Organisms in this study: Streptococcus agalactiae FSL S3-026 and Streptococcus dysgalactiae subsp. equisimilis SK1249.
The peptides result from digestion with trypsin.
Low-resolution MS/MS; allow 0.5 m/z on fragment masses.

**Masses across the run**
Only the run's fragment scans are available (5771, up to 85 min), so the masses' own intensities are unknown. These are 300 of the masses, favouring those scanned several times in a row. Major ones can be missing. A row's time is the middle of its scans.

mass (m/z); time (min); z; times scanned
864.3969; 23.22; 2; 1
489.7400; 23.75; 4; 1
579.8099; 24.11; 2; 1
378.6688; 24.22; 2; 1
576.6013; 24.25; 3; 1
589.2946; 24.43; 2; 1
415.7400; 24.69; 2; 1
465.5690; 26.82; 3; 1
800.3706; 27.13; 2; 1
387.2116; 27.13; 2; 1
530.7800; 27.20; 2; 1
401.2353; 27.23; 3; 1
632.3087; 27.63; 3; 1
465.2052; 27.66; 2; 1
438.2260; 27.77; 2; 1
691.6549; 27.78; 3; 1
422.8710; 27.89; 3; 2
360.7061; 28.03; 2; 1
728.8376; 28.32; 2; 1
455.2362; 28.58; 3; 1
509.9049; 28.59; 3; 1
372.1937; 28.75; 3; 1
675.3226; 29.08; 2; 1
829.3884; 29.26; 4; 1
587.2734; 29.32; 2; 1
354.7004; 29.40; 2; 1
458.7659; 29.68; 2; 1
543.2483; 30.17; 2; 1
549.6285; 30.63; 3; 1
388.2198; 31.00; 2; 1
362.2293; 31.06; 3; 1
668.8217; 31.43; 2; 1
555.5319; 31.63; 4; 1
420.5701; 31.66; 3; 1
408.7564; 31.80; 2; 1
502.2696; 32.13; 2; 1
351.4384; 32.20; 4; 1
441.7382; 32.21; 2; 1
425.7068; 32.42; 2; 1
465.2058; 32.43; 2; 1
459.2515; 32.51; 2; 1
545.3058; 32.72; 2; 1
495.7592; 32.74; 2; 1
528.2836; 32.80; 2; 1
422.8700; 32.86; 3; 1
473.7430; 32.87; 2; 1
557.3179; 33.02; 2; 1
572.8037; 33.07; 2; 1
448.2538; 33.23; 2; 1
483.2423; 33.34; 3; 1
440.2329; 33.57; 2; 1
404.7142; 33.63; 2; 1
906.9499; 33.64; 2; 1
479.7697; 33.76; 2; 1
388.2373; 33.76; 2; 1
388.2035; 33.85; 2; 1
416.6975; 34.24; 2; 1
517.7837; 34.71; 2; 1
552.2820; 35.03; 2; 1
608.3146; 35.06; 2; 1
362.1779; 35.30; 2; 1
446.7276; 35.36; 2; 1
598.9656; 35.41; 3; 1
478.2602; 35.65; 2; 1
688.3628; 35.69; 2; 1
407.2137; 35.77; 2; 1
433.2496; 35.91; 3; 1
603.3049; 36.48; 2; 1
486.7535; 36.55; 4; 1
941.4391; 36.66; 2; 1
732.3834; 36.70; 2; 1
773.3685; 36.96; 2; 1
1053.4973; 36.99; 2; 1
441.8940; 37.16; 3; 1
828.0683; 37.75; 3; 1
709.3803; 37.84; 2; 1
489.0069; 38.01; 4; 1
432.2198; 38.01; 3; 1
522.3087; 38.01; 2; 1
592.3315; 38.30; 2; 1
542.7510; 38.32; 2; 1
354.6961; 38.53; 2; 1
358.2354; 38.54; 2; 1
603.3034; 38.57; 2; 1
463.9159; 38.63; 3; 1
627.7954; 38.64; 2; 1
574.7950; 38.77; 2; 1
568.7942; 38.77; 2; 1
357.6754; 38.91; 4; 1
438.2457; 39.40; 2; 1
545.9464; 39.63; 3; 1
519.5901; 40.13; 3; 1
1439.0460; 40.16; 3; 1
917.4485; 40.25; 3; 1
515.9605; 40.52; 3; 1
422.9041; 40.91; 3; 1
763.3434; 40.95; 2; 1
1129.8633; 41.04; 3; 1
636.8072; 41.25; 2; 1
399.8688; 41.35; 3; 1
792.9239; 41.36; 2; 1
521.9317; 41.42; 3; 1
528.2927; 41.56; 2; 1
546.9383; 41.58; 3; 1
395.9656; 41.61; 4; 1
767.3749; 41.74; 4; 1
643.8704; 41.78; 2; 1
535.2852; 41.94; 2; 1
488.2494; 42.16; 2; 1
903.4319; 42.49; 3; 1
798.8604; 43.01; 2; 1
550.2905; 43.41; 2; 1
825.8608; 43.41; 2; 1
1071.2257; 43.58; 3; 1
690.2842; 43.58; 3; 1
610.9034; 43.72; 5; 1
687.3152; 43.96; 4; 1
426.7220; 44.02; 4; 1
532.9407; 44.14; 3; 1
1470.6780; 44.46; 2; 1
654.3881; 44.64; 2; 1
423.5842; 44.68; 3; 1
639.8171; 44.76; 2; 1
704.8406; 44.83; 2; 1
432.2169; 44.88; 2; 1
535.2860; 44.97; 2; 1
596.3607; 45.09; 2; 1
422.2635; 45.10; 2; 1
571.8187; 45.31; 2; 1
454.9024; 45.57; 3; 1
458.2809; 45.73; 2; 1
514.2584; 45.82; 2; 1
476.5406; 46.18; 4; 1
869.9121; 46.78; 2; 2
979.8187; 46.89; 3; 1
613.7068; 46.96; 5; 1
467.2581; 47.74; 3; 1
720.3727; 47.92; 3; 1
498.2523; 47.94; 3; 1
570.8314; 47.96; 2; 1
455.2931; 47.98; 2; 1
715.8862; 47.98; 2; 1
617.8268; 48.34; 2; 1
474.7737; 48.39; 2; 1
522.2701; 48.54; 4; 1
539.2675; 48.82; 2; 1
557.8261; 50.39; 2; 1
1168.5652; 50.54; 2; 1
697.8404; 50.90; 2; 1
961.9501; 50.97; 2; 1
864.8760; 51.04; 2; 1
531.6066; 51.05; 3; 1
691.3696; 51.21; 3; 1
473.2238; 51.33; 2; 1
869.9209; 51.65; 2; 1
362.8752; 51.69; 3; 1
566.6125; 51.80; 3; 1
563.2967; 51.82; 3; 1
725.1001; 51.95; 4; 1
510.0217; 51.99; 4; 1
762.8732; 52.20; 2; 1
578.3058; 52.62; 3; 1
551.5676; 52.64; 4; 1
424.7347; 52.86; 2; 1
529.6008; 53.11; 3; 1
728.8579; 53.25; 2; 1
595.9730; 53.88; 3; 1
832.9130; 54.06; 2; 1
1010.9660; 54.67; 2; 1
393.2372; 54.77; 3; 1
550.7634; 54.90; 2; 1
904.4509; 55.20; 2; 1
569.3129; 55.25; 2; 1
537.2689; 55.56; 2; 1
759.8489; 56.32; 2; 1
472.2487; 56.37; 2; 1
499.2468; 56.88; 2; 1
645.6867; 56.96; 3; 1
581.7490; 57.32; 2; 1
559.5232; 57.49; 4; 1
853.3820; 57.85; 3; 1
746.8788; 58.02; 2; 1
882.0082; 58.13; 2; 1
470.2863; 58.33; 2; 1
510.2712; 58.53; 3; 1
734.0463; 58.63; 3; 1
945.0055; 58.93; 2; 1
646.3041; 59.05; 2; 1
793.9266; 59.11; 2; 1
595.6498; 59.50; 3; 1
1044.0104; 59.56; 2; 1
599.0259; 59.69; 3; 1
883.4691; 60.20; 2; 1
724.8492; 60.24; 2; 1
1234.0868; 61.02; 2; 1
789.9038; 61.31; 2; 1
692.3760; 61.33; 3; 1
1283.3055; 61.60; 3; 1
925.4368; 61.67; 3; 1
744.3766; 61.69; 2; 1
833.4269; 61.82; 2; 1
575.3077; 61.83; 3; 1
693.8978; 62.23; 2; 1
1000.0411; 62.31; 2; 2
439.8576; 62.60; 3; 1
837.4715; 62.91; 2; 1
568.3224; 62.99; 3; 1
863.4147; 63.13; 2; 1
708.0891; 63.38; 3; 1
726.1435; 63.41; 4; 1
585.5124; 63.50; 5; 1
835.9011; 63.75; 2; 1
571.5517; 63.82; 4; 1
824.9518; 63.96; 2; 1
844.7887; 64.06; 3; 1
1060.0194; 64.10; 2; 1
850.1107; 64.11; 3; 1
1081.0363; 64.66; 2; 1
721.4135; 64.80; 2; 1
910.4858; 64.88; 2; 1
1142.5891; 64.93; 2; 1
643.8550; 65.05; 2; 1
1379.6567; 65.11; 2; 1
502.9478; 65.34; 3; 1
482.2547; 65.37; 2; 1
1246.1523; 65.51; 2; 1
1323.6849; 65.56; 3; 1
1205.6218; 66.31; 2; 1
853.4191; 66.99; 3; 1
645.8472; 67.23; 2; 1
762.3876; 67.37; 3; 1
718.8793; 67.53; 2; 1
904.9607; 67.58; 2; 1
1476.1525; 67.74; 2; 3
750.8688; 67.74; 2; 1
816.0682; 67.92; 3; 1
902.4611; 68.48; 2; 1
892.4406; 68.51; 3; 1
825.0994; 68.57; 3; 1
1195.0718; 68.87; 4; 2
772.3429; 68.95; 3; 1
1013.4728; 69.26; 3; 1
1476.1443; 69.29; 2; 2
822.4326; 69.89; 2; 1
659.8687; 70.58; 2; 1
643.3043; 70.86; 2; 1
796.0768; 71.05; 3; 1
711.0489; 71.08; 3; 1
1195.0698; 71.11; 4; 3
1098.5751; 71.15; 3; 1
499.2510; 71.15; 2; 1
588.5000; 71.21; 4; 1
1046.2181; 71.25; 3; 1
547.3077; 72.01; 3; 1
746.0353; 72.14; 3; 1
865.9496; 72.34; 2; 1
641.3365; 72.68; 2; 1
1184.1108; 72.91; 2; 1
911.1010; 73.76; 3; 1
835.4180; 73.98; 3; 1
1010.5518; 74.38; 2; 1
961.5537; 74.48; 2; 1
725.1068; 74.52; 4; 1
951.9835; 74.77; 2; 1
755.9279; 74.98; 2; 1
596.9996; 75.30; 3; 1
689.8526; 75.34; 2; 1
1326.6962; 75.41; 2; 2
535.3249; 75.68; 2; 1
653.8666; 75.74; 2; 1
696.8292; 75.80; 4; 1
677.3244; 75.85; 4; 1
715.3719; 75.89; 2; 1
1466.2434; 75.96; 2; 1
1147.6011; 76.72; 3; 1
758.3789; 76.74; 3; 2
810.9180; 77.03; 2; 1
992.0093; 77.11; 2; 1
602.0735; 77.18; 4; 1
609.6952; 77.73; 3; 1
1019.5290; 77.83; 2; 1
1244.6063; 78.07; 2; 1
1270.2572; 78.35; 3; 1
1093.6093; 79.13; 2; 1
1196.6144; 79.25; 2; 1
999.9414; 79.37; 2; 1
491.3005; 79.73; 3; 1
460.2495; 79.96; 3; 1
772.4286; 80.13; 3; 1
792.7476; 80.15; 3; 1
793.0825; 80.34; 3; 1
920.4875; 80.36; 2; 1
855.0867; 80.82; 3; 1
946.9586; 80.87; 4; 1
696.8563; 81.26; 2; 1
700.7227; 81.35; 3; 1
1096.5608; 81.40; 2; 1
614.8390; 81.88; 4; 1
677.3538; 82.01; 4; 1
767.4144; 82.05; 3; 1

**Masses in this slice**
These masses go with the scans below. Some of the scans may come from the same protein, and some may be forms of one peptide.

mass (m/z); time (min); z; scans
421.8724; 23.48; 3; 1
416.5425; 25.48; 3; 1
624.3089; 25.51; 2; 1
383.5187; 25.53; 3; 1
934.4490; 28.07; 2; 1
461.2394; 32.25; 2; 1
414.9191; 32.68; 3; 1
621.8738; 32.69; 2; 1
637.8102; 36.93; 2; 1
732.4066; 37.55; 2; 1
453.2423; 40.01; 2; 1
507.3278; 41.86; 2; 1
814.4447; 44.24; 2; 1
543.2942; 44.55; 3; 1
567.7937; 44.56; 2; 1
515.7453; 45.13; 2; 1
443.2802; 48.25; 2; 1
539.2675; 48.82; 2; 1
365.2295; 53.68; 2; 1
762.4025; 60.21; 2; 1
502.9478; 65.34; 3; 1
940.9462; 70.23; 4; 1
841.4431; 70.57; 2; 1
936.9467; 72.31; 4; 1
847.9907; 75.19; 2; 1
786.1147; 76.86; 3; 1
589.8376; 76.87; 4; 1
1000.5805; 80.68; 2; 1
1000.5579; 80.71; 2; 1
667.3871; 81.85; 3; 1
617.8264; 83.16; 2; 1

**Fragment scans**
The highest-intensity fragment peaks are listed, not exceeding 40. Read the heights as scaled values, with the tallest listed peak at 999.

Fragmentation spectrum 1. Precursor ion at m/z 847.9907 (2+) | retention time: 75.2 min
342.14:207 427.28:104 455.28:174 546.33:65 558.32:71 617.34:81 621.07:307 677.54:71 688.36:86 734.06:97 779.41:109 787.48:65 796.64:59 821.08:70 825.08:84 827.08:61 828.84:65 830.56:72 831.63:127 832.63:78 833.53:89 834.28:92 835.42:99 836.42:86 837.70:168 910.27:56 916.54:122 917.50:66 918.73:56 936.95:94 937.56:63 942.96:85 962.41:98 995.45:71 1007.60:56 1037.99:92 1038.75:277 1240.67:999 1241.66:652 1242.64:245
Assigned peaks: b3 = 342.14, a4 = 427.28, b4 = 455.28, y5 = 546.33, y6 = 617.34, y12(2+) = 621.07, y13(2+) = 677.54, y7 = 688.36, y14(2+) = 734.06, b7 = 779.41, y8 = 787.48, y9 = 916.54, y9 M+1 = 917.50, b9 = 1007.60, y12 = 1240.67, y12 M+1 = 1241.66
Suggested sequence: IDLLPNIEVAAAQVTK
Assignment confidence: 99%
Source protein: RNA-binding protein KhpB (khpB, A0A0H1U1X6)

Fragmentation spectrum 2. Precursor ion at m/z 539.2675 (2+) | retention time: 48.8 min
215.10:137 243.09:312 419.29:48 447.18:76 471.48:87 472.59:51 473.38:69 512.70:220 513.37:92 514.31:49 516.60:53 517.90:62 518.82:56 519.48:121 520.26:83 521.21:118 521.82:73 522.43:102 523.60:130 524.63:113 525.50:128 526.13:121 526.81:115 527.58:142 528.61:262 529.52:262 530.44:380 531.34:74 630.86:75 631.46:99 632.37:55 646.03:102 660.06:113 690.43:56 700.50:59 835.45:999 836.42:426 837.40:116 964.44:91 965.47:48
Assigned peaks: a2 = 215.10, b2 = 243.09, a4 = 419.29, b4 = 447.18, y4-NH3 = 513.37, y5 = 631.46, y7 = 835.45, y7 M+1 = 836.42, y8 = 964.44, y8 M+1 = 965.47
Suggested sequence: IEGFTYYGK
Assignment confidence: 99%
Source protein: Ferrichrome ABC transporter substrate-binding protein (WA45_06510, A0A076YW45)

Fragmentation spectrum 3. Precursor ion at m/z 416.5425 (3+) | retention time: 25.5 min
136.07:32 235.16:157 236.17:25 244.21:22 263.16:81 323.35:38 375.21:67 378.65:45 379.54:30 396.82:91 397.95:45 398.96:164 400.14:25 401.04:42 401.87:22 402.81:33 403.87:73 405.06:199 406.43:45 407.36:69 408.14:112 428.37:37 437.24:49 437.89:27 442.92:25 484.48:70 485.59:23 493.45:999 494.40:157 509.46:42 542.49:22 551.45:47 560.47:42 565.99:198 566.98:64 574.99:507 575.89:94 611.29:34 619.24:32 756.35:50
Assigned peaks: Imm-Y = 136.07, a2 = 235.16, y2 = 244.21, b2 = 263.16, y3 = 375.21, y6(2+) = 378.65, b7(2+) = 437.24, y7(2+) = 442.92, y8(2+) = 493.45, b9(2+) = 551.45, y9-H2O(2+) = 565.99, y9(2+) = 574.99, y5 = 619.24, y6 = 756.35
Suggested sequence: VYTKHEDMPK
Assignment confidence: 99%
Source protein: Small ribosomal subunit protein uS8 (rpsH, Q8E2C0)

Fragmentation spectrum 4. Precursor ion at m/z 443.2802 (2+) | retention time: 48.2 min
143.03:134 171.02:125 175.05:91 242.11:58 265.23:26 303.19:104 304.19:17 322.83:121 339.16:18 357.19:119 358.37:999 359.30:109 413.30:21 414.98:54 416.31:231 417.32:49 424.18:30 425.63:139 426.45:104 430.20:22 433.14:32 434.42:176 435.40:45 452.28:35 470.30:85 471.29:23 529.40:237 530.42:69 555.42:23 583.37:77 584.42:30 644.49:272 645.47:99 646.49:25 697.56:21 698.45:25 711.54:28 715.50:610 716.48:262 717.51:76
Assigned peaks: b2 = 171.02, y1 = 175.05, b3 = 242.11, y4(2+) = 265.23, y2 = 303.19, y5(2+) = 322.83, b4-H2O = 339.16, b4 = 357.19, y6(2+) = 358.37, y7(2+) = 414.98, y3 = 416.31, y3 M+1 = 417.32, precursor-H2O(2+) = 434.42, b5-H2O = 452.28, b5 = 470.30, b5 M+1 = 471.29, y4 = 529.40, y4 M+1 = 530.42, a6 = 555.42, b6 = 583.37, b6 M+1 = 584.42, y5 = 644.49, y5 M+1 = 645.47, y6-H2O = 697.56, y6-NH3 = 698.45, b7 = 711.54, y6 = 715.50, y6 M+1 = 716.48
Suggested sequence: GIADILKR
Assignment confidence: 99%
Source protein: Small ribosomal subunit protein uS8 (rpsH, Q8E2C0)

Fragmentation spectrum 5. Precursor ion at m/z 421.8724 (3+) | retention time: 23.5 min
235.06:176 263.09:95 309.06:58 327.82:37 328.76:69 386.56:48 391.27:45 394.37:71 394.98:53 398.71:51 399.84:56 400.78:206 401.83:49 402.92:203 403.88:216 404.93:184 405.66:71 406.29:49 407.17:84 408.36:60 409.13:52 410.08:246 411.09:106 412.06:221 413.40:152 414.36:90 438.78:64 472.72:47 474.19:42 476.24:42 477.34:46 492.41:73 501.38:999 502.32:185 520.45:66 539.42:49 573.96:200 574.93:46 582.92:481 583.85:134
Compared with scan 3, this peptide measures about 15.99 Da heavier. The peaks in common include scan 3's b2. Shifted by that mass, divided by the ion's charge: scan 3's y3 to 391.27, y8(2+) to 501.38, y9(2+) to 582.92.
Assigned peaks: a2 = 235.06, b2 = 263.09, y3 = 391.27, y8(2+) = 501.38, y9-H2O(2+) = 573.96, y9(2+) = 582.92
Suggested sequence: VYTKHEDM[Oxidation]PK
Assignment confidence: 85%
Could also be: other, 15%
Source protein: Small ribosomal subunit protein uS8 (rpsH, Q8E2C0)

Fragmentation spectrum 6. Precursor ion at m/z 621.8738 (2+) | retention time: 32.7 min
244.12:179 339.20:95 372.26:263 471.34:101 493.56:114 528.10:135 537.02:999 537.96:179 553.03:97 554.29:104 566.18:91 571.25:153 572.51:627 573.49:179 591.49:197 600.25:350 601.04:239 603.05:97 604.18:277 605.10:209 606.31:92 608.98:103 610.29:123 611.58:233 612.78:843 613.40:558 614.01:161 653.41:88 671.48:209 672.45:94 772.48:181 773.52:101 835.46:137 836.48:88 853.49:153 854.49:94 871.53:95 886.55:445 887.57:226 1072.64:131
Assigned peaks: y2 = 244.12, b4-H2O = 339.20, y3 = 372.26, y4 or b5 = 471.34, y9(2+) = 493.56, y10(2+) = 537.02, b6-H2O = 554.29, y5 or y11(2+) = 572.51, precursor-H2O(2+) = 612.78, b7-H2O or y6-H2O = 653.41, y6 = 671.48, y6 M+1 = 672.45, y7 or b8 = 772.48, b9-H2O = 853.49, b9 = 871.53, y8 = 886.55, y8 M+1 = 887.57, y10 = 1072.64
Suggested sequence: VASVNTVTVKPK
Assignment confidence: 99%
Source protein: Large ribosomal subunit protein uL23 (rplW, R4Z804)

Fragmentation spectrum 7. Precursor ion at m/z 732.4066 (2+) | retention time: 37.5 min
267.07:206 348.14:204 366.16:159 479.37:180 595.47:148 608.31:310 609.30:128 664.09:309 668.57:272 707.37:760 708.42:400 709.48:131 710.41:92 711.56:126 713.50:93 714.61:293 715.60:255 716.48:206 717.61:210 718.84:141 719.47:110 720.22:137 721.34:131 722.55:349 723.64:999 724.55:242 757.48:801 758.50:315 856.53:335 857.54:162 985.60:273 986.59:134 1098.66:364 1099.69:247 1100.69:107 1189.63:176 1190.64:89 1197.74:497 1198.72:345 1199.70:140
Assigned peaks: b2 = 267.07, b3-H2O = 348.14, b3 = 366.16, b4 = 479.37, b11(2+) = 595.47, b5 = 608.31, b5 M+1 = 609.30, y12(2+) = 664.09, b6 = 707.37, b6 M+1 = 708.42, precursor-H2O(2+) = 723.64, y7 = 757.48, y7 M+1 = 758.50, y8 = 856.53, y8 M+1 = 857.54, y9 = 985.60, y9 M+1 = 986.59, y10 = 1098.66, y10 M+1 = 1099.69, b11 = 1189.63, b11 M+1 = 1190.64, y11 = 1197.74, y11 M+1 = 1198.72
Suggested sequence: HEVLEVPASNIKK
Assignment confidence: 90%
Source protein: Small ribosomal subunit protein uS8 (rpsH, Q8E2C0)

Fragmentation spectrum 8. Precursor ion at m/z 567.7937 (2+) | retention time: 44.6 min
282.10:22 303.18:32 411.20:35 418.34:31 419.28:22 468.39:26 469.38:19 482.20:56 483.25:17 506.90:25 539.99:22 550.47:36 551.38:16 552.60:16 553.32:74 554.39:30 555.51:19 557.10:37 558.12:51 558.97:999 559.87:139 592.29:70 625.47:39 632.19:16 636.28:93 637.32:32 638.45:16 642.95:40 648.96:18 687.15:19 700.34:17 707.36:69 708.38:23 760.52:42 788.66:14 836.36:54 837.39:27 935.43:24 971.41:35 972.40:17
Assigned peaks: b3-NH3 = 282.10, y3 = 303.18, b4-NH3 = 411.20, y4 = 418.34, y9(2+) = 468.39, b5-NH3 = 482.20, b5-NH3 M+1 = 483.25, b6-NH3 = 553.32, b6-NH3 M+1 = 554.39, precursor-H2O(2+) = 558.97, y6 = 636.28, y6 M+1 = 637.32, b7-NH3 = 700.34, y7 = 707.36, y7 M+1 = 708.38, y8 = 836.36, y8 M+1 = 837.39, y9 = 935.43, b10-NH3 = 971.41, b10-NH3 M+1 = 972.40
Suggested sequence: QAVEAAFDGVK
Assignment confidence: 99%
Source protein: Large ribosomal subunit protein uL23 (rplW, R4Z804)

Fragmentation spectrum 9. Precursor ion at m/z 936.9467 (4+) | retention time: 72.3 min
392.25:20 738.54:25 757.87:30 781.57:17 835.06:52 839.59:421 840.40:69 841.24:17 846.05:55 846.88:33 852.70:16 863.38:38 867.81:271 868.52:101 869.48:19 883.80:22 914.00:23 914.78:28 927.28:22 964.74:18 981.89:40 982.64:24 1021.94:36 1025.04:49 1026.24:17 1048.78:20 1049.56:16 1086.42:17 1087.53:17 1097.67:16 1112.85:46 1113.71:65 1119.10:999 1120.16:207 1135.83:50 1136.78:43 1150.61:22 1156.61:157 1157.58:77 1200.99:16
Assigned peaks: b3 = 392.25, b12(2+) = 738.54, y18(2+) = 914.00, y27(3+) = 927.28, y23(2+) = 1135.83, y33(3+) or b33-H2O(3+) = 1156.61
Suggested sequence: FMLPNAEYMIHQPMGGTGGGTQQSDMAIAAEHLLK
Assignment confidence: 90%
Source protein: ATP-dependent Clp protease proteolytic subunit (clpP, Q8E3X0)

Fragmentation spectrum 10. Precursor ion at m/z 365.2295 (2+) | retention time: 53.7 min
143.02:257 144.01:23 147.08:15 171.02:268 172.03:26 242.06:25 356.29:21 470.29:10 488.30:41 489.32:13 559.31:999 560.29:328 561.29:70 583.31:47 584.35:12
Against scan 4, this peptide measures about 156.10 Da lighter. Shared peaks include that scan's b2, b3 and b6. Moved by the same mass: that scan's y2 to 147.08 (y1 here), y5 to 488.30 (y4 here), y6 to 559.31 (y5 here).
Assigned peaks: a2 = 143.02, y1 = 147.08, b2 = 171.02, b3 = 242.06, y4 = 488.30, y4 M+1 = 489.32, y5 = 559.31, y5 M+1 = 560.29, b6 = 583.31, b6 M+1 = 584.35
Suggested sequence: GIADILK
Assignment confidence: 90%
Could also be: GLADILK, 10%
Source protein: Small ribosomal subunit protein uS8 (rpsH, Q8E2C0)

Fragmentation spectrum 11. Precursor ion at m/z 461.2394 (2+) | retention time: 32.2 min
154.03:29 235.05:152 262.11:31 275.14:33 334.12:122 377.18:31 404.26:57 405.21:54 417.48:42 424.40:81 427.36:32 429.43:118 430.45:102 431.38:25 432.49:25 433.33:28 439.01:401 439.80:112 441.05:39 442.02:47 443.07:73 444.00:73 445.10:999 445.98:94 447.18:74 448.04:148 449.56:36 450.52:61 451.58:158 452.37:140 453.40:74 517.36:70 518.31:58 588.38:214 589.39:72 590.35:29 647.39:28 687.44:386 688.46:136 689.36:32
Assigned peaks: b2 = 235.05, y3 = 275.14, b3 = 334.12, a4 = 377.18, y4 = 404.26, b4 = 405.21, y5 = 517.36, b5 = 518.31, y6 = 588.38, y6 M+1 = 589.39, b6 = 647.39, y7 = 687.44, y7 M+1 = 688.46
Suggested sequence: SM[Oxidation]VALEAGK
Assignment confidence: 99%
Source protein: Large ribosomal subunit protein uL23 (rplW, R4Z804)

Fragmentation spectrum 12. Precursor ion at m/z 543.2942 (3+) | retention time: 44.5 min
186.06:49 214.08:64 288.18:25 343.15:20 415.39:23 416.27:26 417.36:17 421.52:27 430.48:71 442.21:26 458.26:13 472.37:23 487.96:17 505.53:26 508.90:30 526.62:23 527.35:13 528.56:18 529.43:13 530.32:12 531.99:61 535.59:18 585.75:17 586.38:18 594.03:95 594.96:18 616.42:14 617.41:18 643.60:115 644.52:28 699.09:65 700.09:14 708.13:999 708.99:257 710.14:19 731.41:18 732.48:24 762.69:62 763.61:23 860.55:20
Assigned peaks: a2 = 186.06, b2 = 214.08, y2 = 288.18, b3 = 343.15, y7(2+) = 415.39, b4 = 442.21, y10(2+) = 594.03, y11(2+) = 643.60, y12(2+) = 708.13
Suggested sequence: NVEVIEDDKQGIIR
Assignment confidence: 99%
Source protein: Small ribosomal subunit protein uS8 (rpsH, Q8E2C0)

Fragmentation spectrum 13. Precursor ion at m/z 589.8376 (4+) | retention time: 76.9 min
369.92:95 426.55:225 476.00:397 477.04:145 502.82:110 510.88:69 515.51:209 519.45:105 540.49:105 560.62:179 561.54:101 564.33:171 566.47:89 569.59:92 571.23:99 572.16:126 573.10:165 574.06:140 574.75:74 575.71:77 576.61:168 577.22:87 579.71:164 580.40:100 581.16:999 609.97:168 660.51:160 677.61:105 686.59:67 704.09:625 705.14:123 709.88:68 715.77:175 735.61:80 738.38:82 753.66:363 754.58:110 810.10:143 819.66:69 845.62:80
Assigned peaks: b10(2+) = 476.00, y14(3+) = 502.82, b11(2+) = 519.45, y10(2+) = 566.47, y11(2+) = 609.97, y12(2+) = 660.51, y13(2+) = 704.09, b8 = 738.38, y14(2+) = 753.66, y15(2+) = 810.10, b17(2+) = 819.66, y16(2+) = 845.62
Suggested sequence: VLNGLGIAIVSTSEGLLTDKEAR
Assignment confidence: 90%
Source protein: Small ribosomal subunit protein uS8 (rpsH, Q8E2C0)

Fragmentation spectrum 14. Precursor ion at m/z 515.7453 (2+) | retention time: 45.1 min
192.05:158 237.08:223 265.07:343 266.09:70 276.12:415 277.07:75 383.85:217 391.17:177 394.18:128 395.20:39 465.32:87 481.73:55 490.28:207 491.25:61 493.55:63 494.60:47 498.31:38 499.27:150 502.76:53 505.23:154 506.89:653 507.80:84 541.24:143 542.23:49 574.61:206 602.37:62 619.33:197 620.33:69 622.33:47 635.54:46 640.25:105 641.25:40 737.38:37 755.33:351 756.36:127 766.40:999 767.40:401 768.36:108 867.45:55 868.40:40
Assigned peaks: a2 = 237.08, b2 = 265.07, y2 = 276.12, y6(2+) = 383.85, y3 = 391.17, b3-H2O = 394.18, y4 = 490.28, y4 M+1 = 491.25, precursor-H2O(2+) = 506.89, b4 = 541.24, b4 M+1 = 542.23, y5-NH3 = 602.37, y5 = 619.33, y5 M+1 = 620.33, b5-H2O = 622.33, b5 = 640.25, b5 M+1 = 641.25, b6-H2O = 737.38, b6 = 755.33, b6 M+1 = 756.36, y6 = 766.40, y6 M+1 = 767.40, y7 = 867.45, y7 M+1 = 868.40
Suggested sequence: YTFEVDTR
Assignment confidence: 99%
Source protein: Large ribosomal subunit protein uL23 (rplW, R4Z804)

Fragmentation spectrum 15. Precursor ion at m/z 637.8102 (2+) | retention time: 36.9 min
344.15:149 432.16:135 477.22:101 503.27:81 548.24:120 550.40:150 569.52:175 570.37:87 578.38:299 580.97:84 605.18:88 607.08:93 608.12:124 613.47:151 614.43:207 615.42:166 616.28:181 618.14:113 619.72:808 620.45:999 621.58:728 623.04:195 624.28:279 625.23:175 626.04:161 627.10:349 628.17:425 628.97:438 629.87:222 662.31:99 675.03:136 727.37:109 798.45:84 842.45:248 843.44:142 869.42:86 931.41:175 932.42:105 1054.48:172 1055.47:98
Assigned peaks: no assignments
Suggested sequence: no confident match

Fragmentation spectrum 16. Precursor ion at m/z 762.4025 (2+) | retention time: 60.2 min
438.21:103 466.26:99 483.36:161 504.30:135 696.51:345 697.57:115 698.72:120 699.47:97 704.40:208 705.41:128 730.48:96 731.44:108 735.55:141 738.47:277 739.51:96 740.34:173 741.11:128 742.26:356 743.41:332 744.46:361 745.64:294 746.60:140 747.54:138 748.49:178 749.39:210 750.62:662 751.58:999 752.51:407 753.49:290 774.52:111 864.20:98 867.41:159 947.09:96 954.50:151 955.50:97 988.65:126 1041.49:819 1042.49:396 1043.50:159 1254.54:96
Assigned peaks: b5-NH3 = 466.26, b5 = 483.36, y4 = 504.30, y6 = 704.40, y7 = 867.41, y8 = 954.50, y8 M+1 = 955.50, y9 = 1041.49, y9 M+1 = 1042.49, y11 = 1254.54
Suggested sequence: LGVNVSSYSLDLEK
Assignment confidence: 99%
Source protein: Ferrichrome ABC transporter substrate-binding protein (WA45_06510, A0A076YW45)

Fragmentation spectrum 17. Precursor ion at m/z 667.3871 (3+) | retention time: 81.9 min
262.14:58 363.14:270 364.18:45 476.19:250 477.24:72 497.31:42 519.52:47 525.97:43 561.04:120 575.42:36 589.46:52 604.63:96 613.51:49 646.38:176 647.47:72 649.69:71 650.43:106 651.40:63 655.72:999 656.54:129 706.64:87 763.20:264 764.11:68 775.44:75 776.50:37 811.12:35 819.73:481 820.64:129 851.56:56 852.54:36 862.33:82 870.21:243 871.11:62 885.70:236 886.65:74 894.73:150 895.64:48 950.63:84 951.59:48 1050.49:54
Relative to scan 13, this peptide measures about 356.18 Da lighter. The peaks in common include that scan's b11(2+) and b17(2+). Moved by the same mass, divided by the ion's charge: scan 13's y13(2+) to 525.97 (y10(2+) here), y14(2+) to 575.42 (y11(2+) here).
Assigned peaks: y2 = 262.14, y3 = 363.14, y3 M+1 = 364.18, y4 = 476.19, y4 M+1 = 477.24, b5 = 497.31, b11(2+) = 519.52, y10(2+) = 525.97, b12-H2O(2+) = 561.04, y11(2+) = 575.42, y5 = 589.46, b13-H2O(2+) = 604.63, b13(2+) = 613.51, y6 = 646.38, y6 M+1 = 647.47, b7-NH3 = 650.43, b15(2+) = 706.64, b16(2+) = 763.20, y7 = 775.44, y7 M+1 = 776.50, b17(2+) = 819.73, b9 = 851.56, b9 M+1 = 852.54, y8 = 862.33, b18(2+) = 870.21, y18-H2O(2+) = 885.70, y18(2+) = 894.73, b10 = 950.63, b10 M+1 = 951.59, y10 = 1050.49
Suggested sequence: VLNGLGIAIVSTSEGLLTDK
Assignment confidence: 90%
Source protein: Small ribosomal subunit protein uS8 (rpsH, Q8E2C0)

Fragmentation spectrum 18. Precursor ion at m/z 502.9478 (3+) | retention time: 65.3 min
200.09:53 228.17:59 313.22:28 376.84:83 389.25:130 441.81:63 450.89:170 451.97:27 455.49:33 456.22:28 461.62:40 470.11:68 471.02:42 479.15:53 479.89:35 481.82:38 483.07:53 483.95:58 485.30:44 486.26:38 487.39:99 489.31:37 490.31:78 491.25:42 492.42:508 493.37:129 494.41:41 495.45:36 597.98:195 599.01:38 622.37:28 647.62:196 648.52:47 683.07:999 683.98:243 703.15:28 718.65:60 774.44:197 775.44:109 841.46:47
Assigned peaks: y4(2+) = 228.17, b4 = 313.22, y7(2+) = 376.84, y11(2+) = 597.98, y12(2+) = 647.62, y13(2+) = 683.07, y14(2+) = 718.65
Suggested sequence: AAAVDVIDILAGNHK
Assignment confidence: 99%
Source protein: Catabolite control protein A (ccpA_1, A0A0E1EL27)

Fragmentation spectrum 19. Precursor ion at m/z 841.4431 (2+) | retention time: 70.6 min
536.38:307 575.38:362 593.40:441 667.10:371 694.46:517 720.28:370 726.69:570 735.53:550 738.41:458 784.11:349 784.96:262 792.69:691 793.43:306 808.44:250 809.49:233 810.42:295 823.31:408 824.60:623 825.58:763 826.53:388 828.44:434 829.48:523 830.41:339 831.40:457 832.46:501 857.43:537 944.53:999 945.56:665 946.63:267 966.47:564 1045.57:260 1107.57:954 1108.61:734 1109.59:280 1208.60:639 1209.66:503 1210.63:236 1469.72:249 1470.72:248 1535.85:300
Assigned peaks: y4 = 536.38, b5 = 575.38, y5 = 593.40, y6 = 694.46, y12(2+) = 735.53, b6 = 738.41, b7-NH3 = 808.44, b7 = 825.58, b7 M+1 = 826.53, precursor-H2O(2+) = 832.46, y7 = 857.43, y8 = 944.53, y8 M+1 = 945.56, y9 = 1107.57, y9 M+1 = 1108.61, y10 = 1208.60, y10 M+1 = 1209.66, y12 = 1469.72, y12 M+1 = 1470.72, b13 = 1535.85
Suggested sequence: VINFTYSYTGYLLK
Assignment confidence: 99%
Source protein: Ferrichrome ABC transporter substrate-binding protein (WA45_06510, A0A076YW45)

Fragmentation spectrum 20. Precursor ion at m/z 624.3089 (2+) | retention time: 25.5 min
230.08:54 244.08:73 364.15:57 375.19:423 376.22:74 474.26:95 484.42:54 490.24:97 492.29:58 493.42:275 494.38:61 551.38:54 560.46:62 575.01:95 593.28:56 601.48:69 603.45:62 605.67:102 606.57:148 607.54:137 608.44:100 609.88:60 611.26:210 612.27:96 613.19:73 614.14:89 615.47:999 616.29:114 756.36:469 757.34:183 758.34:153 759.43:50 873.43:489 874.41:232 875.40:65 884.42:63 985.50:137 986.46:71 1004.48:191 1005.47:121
The same neutral mass as scan 3, at another charge and at about the same time. The peaks in common include that scan's b9(2+), y2, y3, y6, y8(2+) and y9(2+).
Assigned peaks: y2 = 244.08, b3 = 364.15, y3 = 375.19, y3 M+1 = 376.22, b4-H2O = 474.26, y8-H2O(2+) = 484.42, y4 = 490.24, b4 = 492.29, y8(2+) = 493.42, b9(2+) = 551.38, y9(2+) = 575.01, b5-H2O = 611.26, b5-H2O M+1 = 612.27, precursor-H2O(2+) = 615.47, y6 = 756.36, y6 M+1 = 757.34, b7 = 873.43, b7 M+1 = 874.41, y7 = 884.42, y8 = 985.50, b8 = 1004.48, b8 M+1 = 1005.47
Suggested sequence: VYTKHEDMPK
Assignment confidence: 99%
Source protein: Small ribosomal subunit protein uS8 (rpsH, Q8E2C0)

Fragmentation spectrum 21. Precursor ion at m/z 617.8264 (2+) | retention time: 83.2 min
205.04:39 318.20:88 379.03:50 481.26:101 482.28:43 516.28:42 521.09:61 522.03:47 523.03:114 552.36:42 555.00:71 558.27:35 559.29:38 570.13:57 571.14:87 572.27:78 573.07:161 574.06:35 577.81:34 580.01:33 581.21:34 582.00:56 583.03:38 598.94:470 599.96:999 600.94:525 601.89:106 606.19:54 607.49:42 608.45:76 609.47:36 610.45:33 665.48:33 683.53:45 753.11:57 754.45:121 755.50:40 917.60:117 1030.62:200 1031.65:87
Assigned peaks: y1 = 205.04, y2 = 318.20, y3 = 481.26, y3 M+1 = 482.28, b7 = 683.53, b8 = 754.45, b8 M+1 = 755.50, b9 = 917.60, b10 = 1030.62, b10 M+1 = 1031.65
Suggested sequence: NIGGEVLAYIW
Assignment confidence: 99%
Source protein: Small ribosomal subunit protein uS8 (rpsH, Q8E2C0)

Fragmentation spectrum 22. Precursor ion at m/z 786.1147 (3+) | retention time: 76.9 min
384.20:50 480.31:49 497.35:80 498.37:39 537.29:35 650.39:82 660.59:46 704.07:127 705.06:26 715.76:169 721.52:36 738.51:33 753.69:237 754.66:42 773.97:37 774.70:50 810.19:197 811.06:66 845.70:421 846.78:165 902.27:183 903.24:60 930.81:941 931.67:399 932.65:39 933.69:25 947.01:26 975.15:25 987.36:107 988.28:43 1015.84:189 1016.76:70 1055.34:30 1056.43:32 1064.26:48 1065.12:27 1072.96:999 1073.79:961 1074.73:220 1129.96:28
The same neutral mass as scan 13, at another charge and at about the same time. The peaks in common include scan 13's b8, y12(2+), y13(2+), y14(2+), y15(2+) and y16(2+).
Assigned peaks: b4 = 384.20, b5-NH3 = 480.31, b5 = 497.35, b6-NH3 = 537.29, b7-NH3 = 650.39, y12(2+) = 660.59, y13(2+) = 704.07, y21(3+) = 715.76, b8-NH3 = 721.52, b8 = 738.51, y14(2+) = 753.69, y15(2+) = 810.19, y16(2+) = 845.70, y17(2+) = 902.27, y18(2+) = 930.81, y19(2+) = 987.36, y20(2+) = 1015.84, y21(2+) = 1072.96
Suggested sequence: VLNGLGIAIVSTSEGLLTDKEAR
Assignment confidence: 90%
Source protein: Small ribosomal subunit protein uS8 (rpsH, Q8E2C0)

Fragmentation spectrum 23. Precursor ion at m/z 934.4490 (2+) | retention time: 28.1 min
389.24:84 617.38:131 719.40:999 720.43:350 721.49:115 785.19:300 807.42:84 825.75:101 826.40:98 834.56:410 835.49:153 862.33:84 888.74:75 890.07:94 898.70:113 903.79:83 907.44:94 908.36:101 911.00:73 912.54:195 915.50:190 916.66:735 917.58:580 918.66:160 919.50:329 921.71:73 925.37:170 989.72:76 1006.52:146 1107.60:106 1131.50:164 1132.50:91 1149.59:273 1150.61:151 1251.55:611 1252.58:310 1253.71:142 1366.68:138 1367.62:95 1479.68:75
Assigned peaks: no assignments
Suggested sequence: no reliable match

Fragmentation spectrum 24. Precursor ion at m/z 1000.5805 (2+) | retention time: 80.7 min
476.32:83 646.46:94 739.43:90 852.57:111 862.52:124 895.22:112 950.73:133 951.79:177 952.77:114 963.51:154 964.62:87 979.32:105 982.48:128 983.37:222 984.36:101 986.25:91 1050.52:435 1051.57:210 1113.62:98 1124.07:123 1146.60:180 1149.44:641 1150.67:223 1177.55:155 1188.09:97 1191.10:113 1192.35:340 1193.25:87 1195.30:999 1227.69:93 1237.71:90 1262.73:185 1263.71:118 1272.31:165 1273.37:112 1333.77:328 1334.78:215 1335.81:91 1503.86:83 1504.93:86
The same neutral mass as scan 17, at another charge. The peaks in common include that scan's b10, y4, y6, y8 and y10.
Assigned peaks: y4 = 476.32, y6 = 646.46, y8 = 862.52, b10 = 950.73, y9 = 963.51, y9 M+1 = 964.62, y10 = 1050.52, y10 M+1 = 1051.57, y11 = 1149.44, y12 = 1262.73, y12 M+1 = 1263.71, y13 = 1333.77, y13 M+1 = 1334.78, y15 = 1503.86, y15 M+1 = 1504.93
Suggested sequence: VLNGLGIAIVSTSEGLLTDK
Assignment confidence: 90%
Source protein: Small ribosomal subunit protein uS8 (rpsH, Q8E2C0)

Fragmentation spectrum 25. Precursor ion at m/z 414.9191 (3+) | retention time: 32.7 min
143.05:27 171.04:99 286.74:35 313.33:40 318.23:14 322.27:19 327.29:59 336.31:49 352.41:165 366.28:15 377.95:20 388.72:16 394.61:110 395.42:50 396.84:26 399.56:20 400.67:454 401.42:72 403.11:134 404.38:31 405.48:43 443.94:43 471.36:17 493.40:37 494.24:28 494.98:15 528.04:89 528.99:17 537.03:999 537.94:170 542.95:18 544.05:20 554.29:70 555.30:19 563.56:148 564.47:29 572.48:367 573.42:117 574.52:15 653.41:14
Assigned peaks: a2 = 143.05, b2 = 171.04, y10-H2O(3+) = 352.41, y8(2+) = 443.94, y9(2+) = 493.40, y10-H2O(2+) = 528.04, y10(2+) = 537.03, y11-H2O(2+) = 563.56, y5 or y11(2+) = 572.48
Suggested sequence: VASVNTVTVKPK
Assignment confidence: 99%
Source protein: Large ribosomal subunit protein uL23 (rplW, R4Z804)

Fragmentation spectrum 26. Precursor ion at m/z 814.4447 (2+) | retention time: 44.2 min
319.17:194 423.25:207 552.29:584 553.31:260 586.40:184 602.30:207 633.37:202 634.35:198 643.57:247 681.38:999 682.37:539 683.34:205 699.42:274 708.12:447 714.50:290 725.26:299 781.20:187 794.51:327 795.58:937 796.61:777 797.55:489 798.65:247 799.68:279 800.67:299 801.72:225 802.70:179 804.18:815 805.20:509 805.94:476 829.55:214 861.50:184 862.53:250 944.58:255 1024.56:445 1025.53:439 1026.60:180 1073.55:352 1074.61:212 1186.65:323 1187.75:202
Assigned peaks: y5 = 586.40, y11(2+) = 643.57, y12(2+) = 708.12, y6 = 714.50, y7 = 829.55, y8 = 944.58, b9-H2O = 1024.56, y9 = 1073.55, y9 M+1 = 1074.61, y10 = 1186.65, y10 M+1 = 1187.75
Suggested sequence: NVEVIEDDKQGIIR
Assignment confidence: 90%
Source protein: Small ribosomal subunit protein uS8 (rpsH, Q8E2C0)

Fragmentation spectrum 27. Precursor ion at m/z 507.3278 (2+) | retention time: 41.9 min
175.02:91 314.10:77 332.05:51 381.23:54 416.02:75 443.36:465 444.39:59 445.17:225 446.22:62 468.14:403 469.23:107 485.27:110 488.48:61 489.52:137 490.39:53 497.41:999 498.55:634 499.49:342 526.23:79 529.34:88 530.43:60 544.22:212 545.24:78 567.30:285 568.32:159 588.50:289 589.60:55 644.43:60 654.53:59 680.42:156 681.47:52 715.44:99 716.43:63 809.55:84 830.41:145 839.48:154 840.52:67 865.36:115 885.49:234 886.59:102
Compared with scan 4, the neutral mass is about 128.10 Da heavier. Recurring here: scan 4's y1, y4, y5 and y6. Shifted by that mass: that scan's b4 to 485.27 (b5 here), b7 to 839.48 (b8 here).
Assigned peaks: y1 = 175.02, y8(2+) = 443.36, b5-NH3 = 468.14, b5-NH3 M+1 = 469.23, b5 = 485.27, y4 = 529.34, y5 = 644.43, y6 = 715.44, b8 = 839.48, b8 M+1 = 840.52, y8 = 885.49, y8 M+1 = 886.59
Suggested sequence: KGIADILKR
Assignment confidence: 99%
Source protein: Small ribosomal subunit protein uS8 (rpsH, Q8E2C0)

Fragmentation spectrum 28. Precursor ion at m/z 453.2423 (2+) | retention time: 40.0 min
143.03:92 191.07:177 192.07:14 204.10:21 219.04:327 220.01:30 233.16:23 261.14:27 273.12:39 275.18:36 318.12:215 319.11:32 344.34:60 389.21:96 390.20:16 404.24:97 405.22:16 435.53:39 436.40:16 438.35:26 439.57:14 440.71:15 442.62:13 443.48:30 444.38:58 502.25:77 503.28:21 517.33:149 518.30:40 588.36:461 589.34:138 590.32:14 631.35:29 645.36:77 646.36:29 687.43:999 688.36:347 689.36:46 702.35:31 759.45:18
Relative to scan 11, the neutral mass is about 15.99 Da lighter. Recurring here: scan 11's y3, y4, y5, y6 and y7. Moved by the same mass: that scan's b2 to 219.04, b3 to 318.12, b4 to 389.21, b5 to 502.25, b6 to 631.35.
Assigned peaks: a2 = 191.07, y2 = 204.10, b2 = 219.04, y3 = 275.18, b3 = 318.12, y7(2+) = 344.34, b4 = 389.21, b4 M+1 = 390.20, y4 = 404.24, y4 M+1 = 405.22, precursor-H2O(2+) = 444.38, b5 = 502.25, b5 M+1 = 503.28, y5 = 517.33, y5 M+1 = 518.30, y6 = 588.36, y6 M+1 = 589.34, b6 = 631.35, y7 = 687.43, y7 M+1 = 688.36, b7 = 702.35, b8 = 759.45
Suggested sequence: SMVALEAGK
Assignment confidence: 99%
Source protein: Large ribosomal subunit protein uL23 (rplW, R4Z804)

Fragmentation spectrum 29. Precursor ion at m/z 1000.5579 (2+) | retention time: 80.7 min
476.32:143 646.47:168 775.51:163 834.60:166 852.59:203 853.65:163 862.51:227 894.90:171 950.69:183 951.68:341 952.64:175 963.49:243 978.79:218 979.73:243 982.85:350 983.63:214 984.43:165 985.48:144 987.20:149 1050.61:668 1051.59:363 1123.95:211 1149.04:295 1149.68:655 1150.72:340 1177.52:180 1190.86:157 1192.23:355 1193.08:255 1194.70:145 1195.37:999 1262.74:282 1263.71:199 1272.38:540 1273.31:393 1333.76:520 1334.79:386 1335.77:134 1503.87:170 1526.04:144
Same neutral mass as scan 17, at another charge. Recurring here: that scan's b10, y4, y6, y7, y8 and y10.
Assigned peaks: y4 = 476.32, y6 = 646.47, y7 = 775.51, b9-NH3 = 834.60, y8 = 862.51, b10 = 950.69, y9 = 963.49, y10 = 1050.61, y10 M+1 = 1051.59, y11 = 1149.68, y11 M+1 = 1150.72, y12 = 1262.74, y12 M+1 = 1263.71, y13 = 1333.76, y13 M+1 = 1334.79, y15 = 1503.87
Suggested sequence: VLNGLGIAIVSTSEGLLTDK
Assignment confidence: 90%
Source protein: Small ribosomal subunit protein uS8 (rpsH, Q8E2C0)

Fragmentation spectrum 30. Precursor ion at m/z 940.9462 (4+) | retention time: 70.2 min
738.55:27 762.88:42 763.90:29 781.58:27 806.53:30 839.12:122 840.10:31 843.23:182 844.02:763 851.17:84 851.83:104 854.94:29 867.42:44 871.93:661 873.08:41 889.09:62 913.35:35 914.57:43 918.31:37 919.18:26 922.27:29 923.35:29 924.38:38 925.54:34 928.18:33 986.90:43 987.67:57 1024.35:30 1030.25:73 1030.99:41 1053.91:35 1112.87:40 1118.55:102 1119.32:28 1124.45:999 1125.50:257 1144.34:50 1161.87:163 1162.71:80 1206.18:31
Assigned peaks: y7 = 781.58, y25(3+) = 851.17, y33(3+) = 1161.87
Suggested sequence: FMLPNAEYMIHQPMGGTGGGTQQSDM[Oxidation]AIAAEHLLK
Assignment confidence: 30%
Could also be: FMLPNAEYMIHQPM[Oxidation]GGTGGGTQQSDMAIAAEHLLK, 25%; FMLPNAEYM[Oxidation]IHQPMGGTGGGTQQSDMAIAAEHLLK, 20%; FM[Oxidation]LPNAEYMIHQPMGGTGGGTQQSDMAIAAEHLLK, 15%
Source protein: ATP-dependent Clp protease proteolytic subunit (clpP, Q8E3X0)

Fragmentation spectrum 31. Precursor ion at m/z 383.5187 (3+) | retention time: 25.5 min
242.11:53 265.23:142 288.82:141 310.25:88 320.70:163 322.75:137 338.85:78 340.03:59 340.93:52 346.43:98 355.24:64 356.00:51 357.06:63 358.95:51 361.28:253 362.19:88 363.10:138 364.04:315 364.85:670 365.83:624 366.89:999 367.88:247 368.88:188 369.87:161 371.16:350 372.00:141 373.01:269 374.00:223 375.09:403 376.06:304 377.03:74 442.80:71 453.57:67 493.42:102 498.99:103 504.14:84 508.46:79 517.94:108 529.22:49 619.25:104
Compared with scan 3, the neutral mass is about 99.07 Da lighter. Recurring here: scan 3's y3, y5 and y7(2+).
Assigned peaks: b2 = 265.23, y5(2+) = 310.25, y3 = 375.09, y7(2+) = 442.80, y5 = 619.25
Suggested sequence: YTKHEDMPK
Assignment confidence: 90%
Source protein: Small ribosomal subunit protein uS8 (rpsH, Q8E2C0)

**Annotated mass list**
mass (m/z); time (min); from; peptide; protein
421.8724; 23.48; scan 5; VYTKHEDM[Oxidation]PK; rpsH
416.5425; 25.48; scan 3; VYTKHEDMPK; rpsH
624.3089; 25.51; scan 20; VYTKHEDMPK; rpsH
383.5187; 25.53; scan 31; YTKHEDMPK; rpsH
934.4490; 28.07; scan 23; not assigned; -
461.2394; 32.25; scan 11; SM[Oxidation]VALEAGK; rplW
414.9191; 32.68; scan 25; VASVNTVTVKPK; rplW
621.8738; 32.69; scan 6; VASVNTVTVKPK; rplW
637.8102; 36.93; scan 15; not assigned; -
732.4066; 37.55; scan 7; HEVLEVPASNIKK; rpsH
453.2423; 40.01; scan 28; SMVALEAGK; rplW
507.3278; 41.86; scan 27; KGIADILKR; rpsH
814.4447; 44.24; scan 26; NVEVIEDDKQGIIR; rpsH
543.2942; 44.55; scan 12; NVEVIEDDKQGIIR; rpsH
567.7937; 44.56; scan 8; QAVEAAFDGVK; rplW
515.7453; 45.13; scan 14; YTFEVDTR; rplW
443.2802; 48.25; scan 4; GIADILKR; rpsH
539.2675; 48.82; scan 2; IEGFTYYGK; Ferrichrome ABC transporter substrate-binding protein (A0A076YW45)
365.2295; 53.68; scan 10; GIADILK; rpsH
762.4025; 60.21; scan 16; LGVNVSSYSLDLEK; Ferrichrome ABC transporter substrate-binding protein (A0A076YW45)
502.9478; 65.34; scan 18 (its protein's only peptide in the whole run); AAAVDVIDILAGNHK; Catabolite control protein A (A0A0E1EL27) (rests on one peptide)
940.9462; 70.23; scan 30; FMLPNAEYMIHQPMGGTGGGTQQSDM[Oxidation]AIAAEHLLK (site uncertain); clpP
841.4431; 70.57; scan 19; VINFTYSYTGYLLK; Ferrichrome ABC transporter substrate-binding protein (A0A076YW45)
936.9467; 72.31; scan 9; FMLPNAEYMIHQPMGGTGGGTQQSDMAIAAEHLLK; clpP
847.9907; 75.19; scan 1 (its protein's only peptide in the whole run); IDLLPNIEVAAAQVTK; khpB (rests on one peptide)
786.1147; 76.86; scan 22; VLNGLGIAIVSTSEGLLTDKEAR; rpsH
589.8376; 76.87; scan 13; VLNGLGIAIVSTSEGLLTDKEAR; rpsH
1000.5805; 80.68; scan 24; VLNGLGIAIVSTSEGLLTDK; rpsH
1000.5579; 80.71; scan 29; VLNGLGIAIVSTSEGLLTDK; rpsH
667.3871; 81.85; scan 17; VLNGLGIAIVSTSEGLLTDK; rpsH
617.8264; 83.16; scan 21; NIGGEVLAYIW; rpsH

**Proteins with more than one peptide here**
- Scans 2, 16 and 19: 3 peptides of Ferrichrome ABC transporter substrate-binding protein (WA45_06510, A0A076YW45). These scans cover residues 38-46 and 54-81 of its 310 residues.
- Scans 3, 4, 5, 7, 10, 12, 13, 17, 20, 21, 22, 24, 26, 27, 29 and 31: 10 peptides of Small ribosomal subunit protein uS8 (rpsH, Q8E2C0). These scans cover residues 22-42, 48-61, 87-119 and 122-132 of its 132 residues.
- Scans 6, 8, 11, 14, 25 and 28: 4 peptides of Large ribosomal subunit protein uL23 (rplW, R4Z804). These scans cover residues 16-32 and 40-62 of its 98 residues.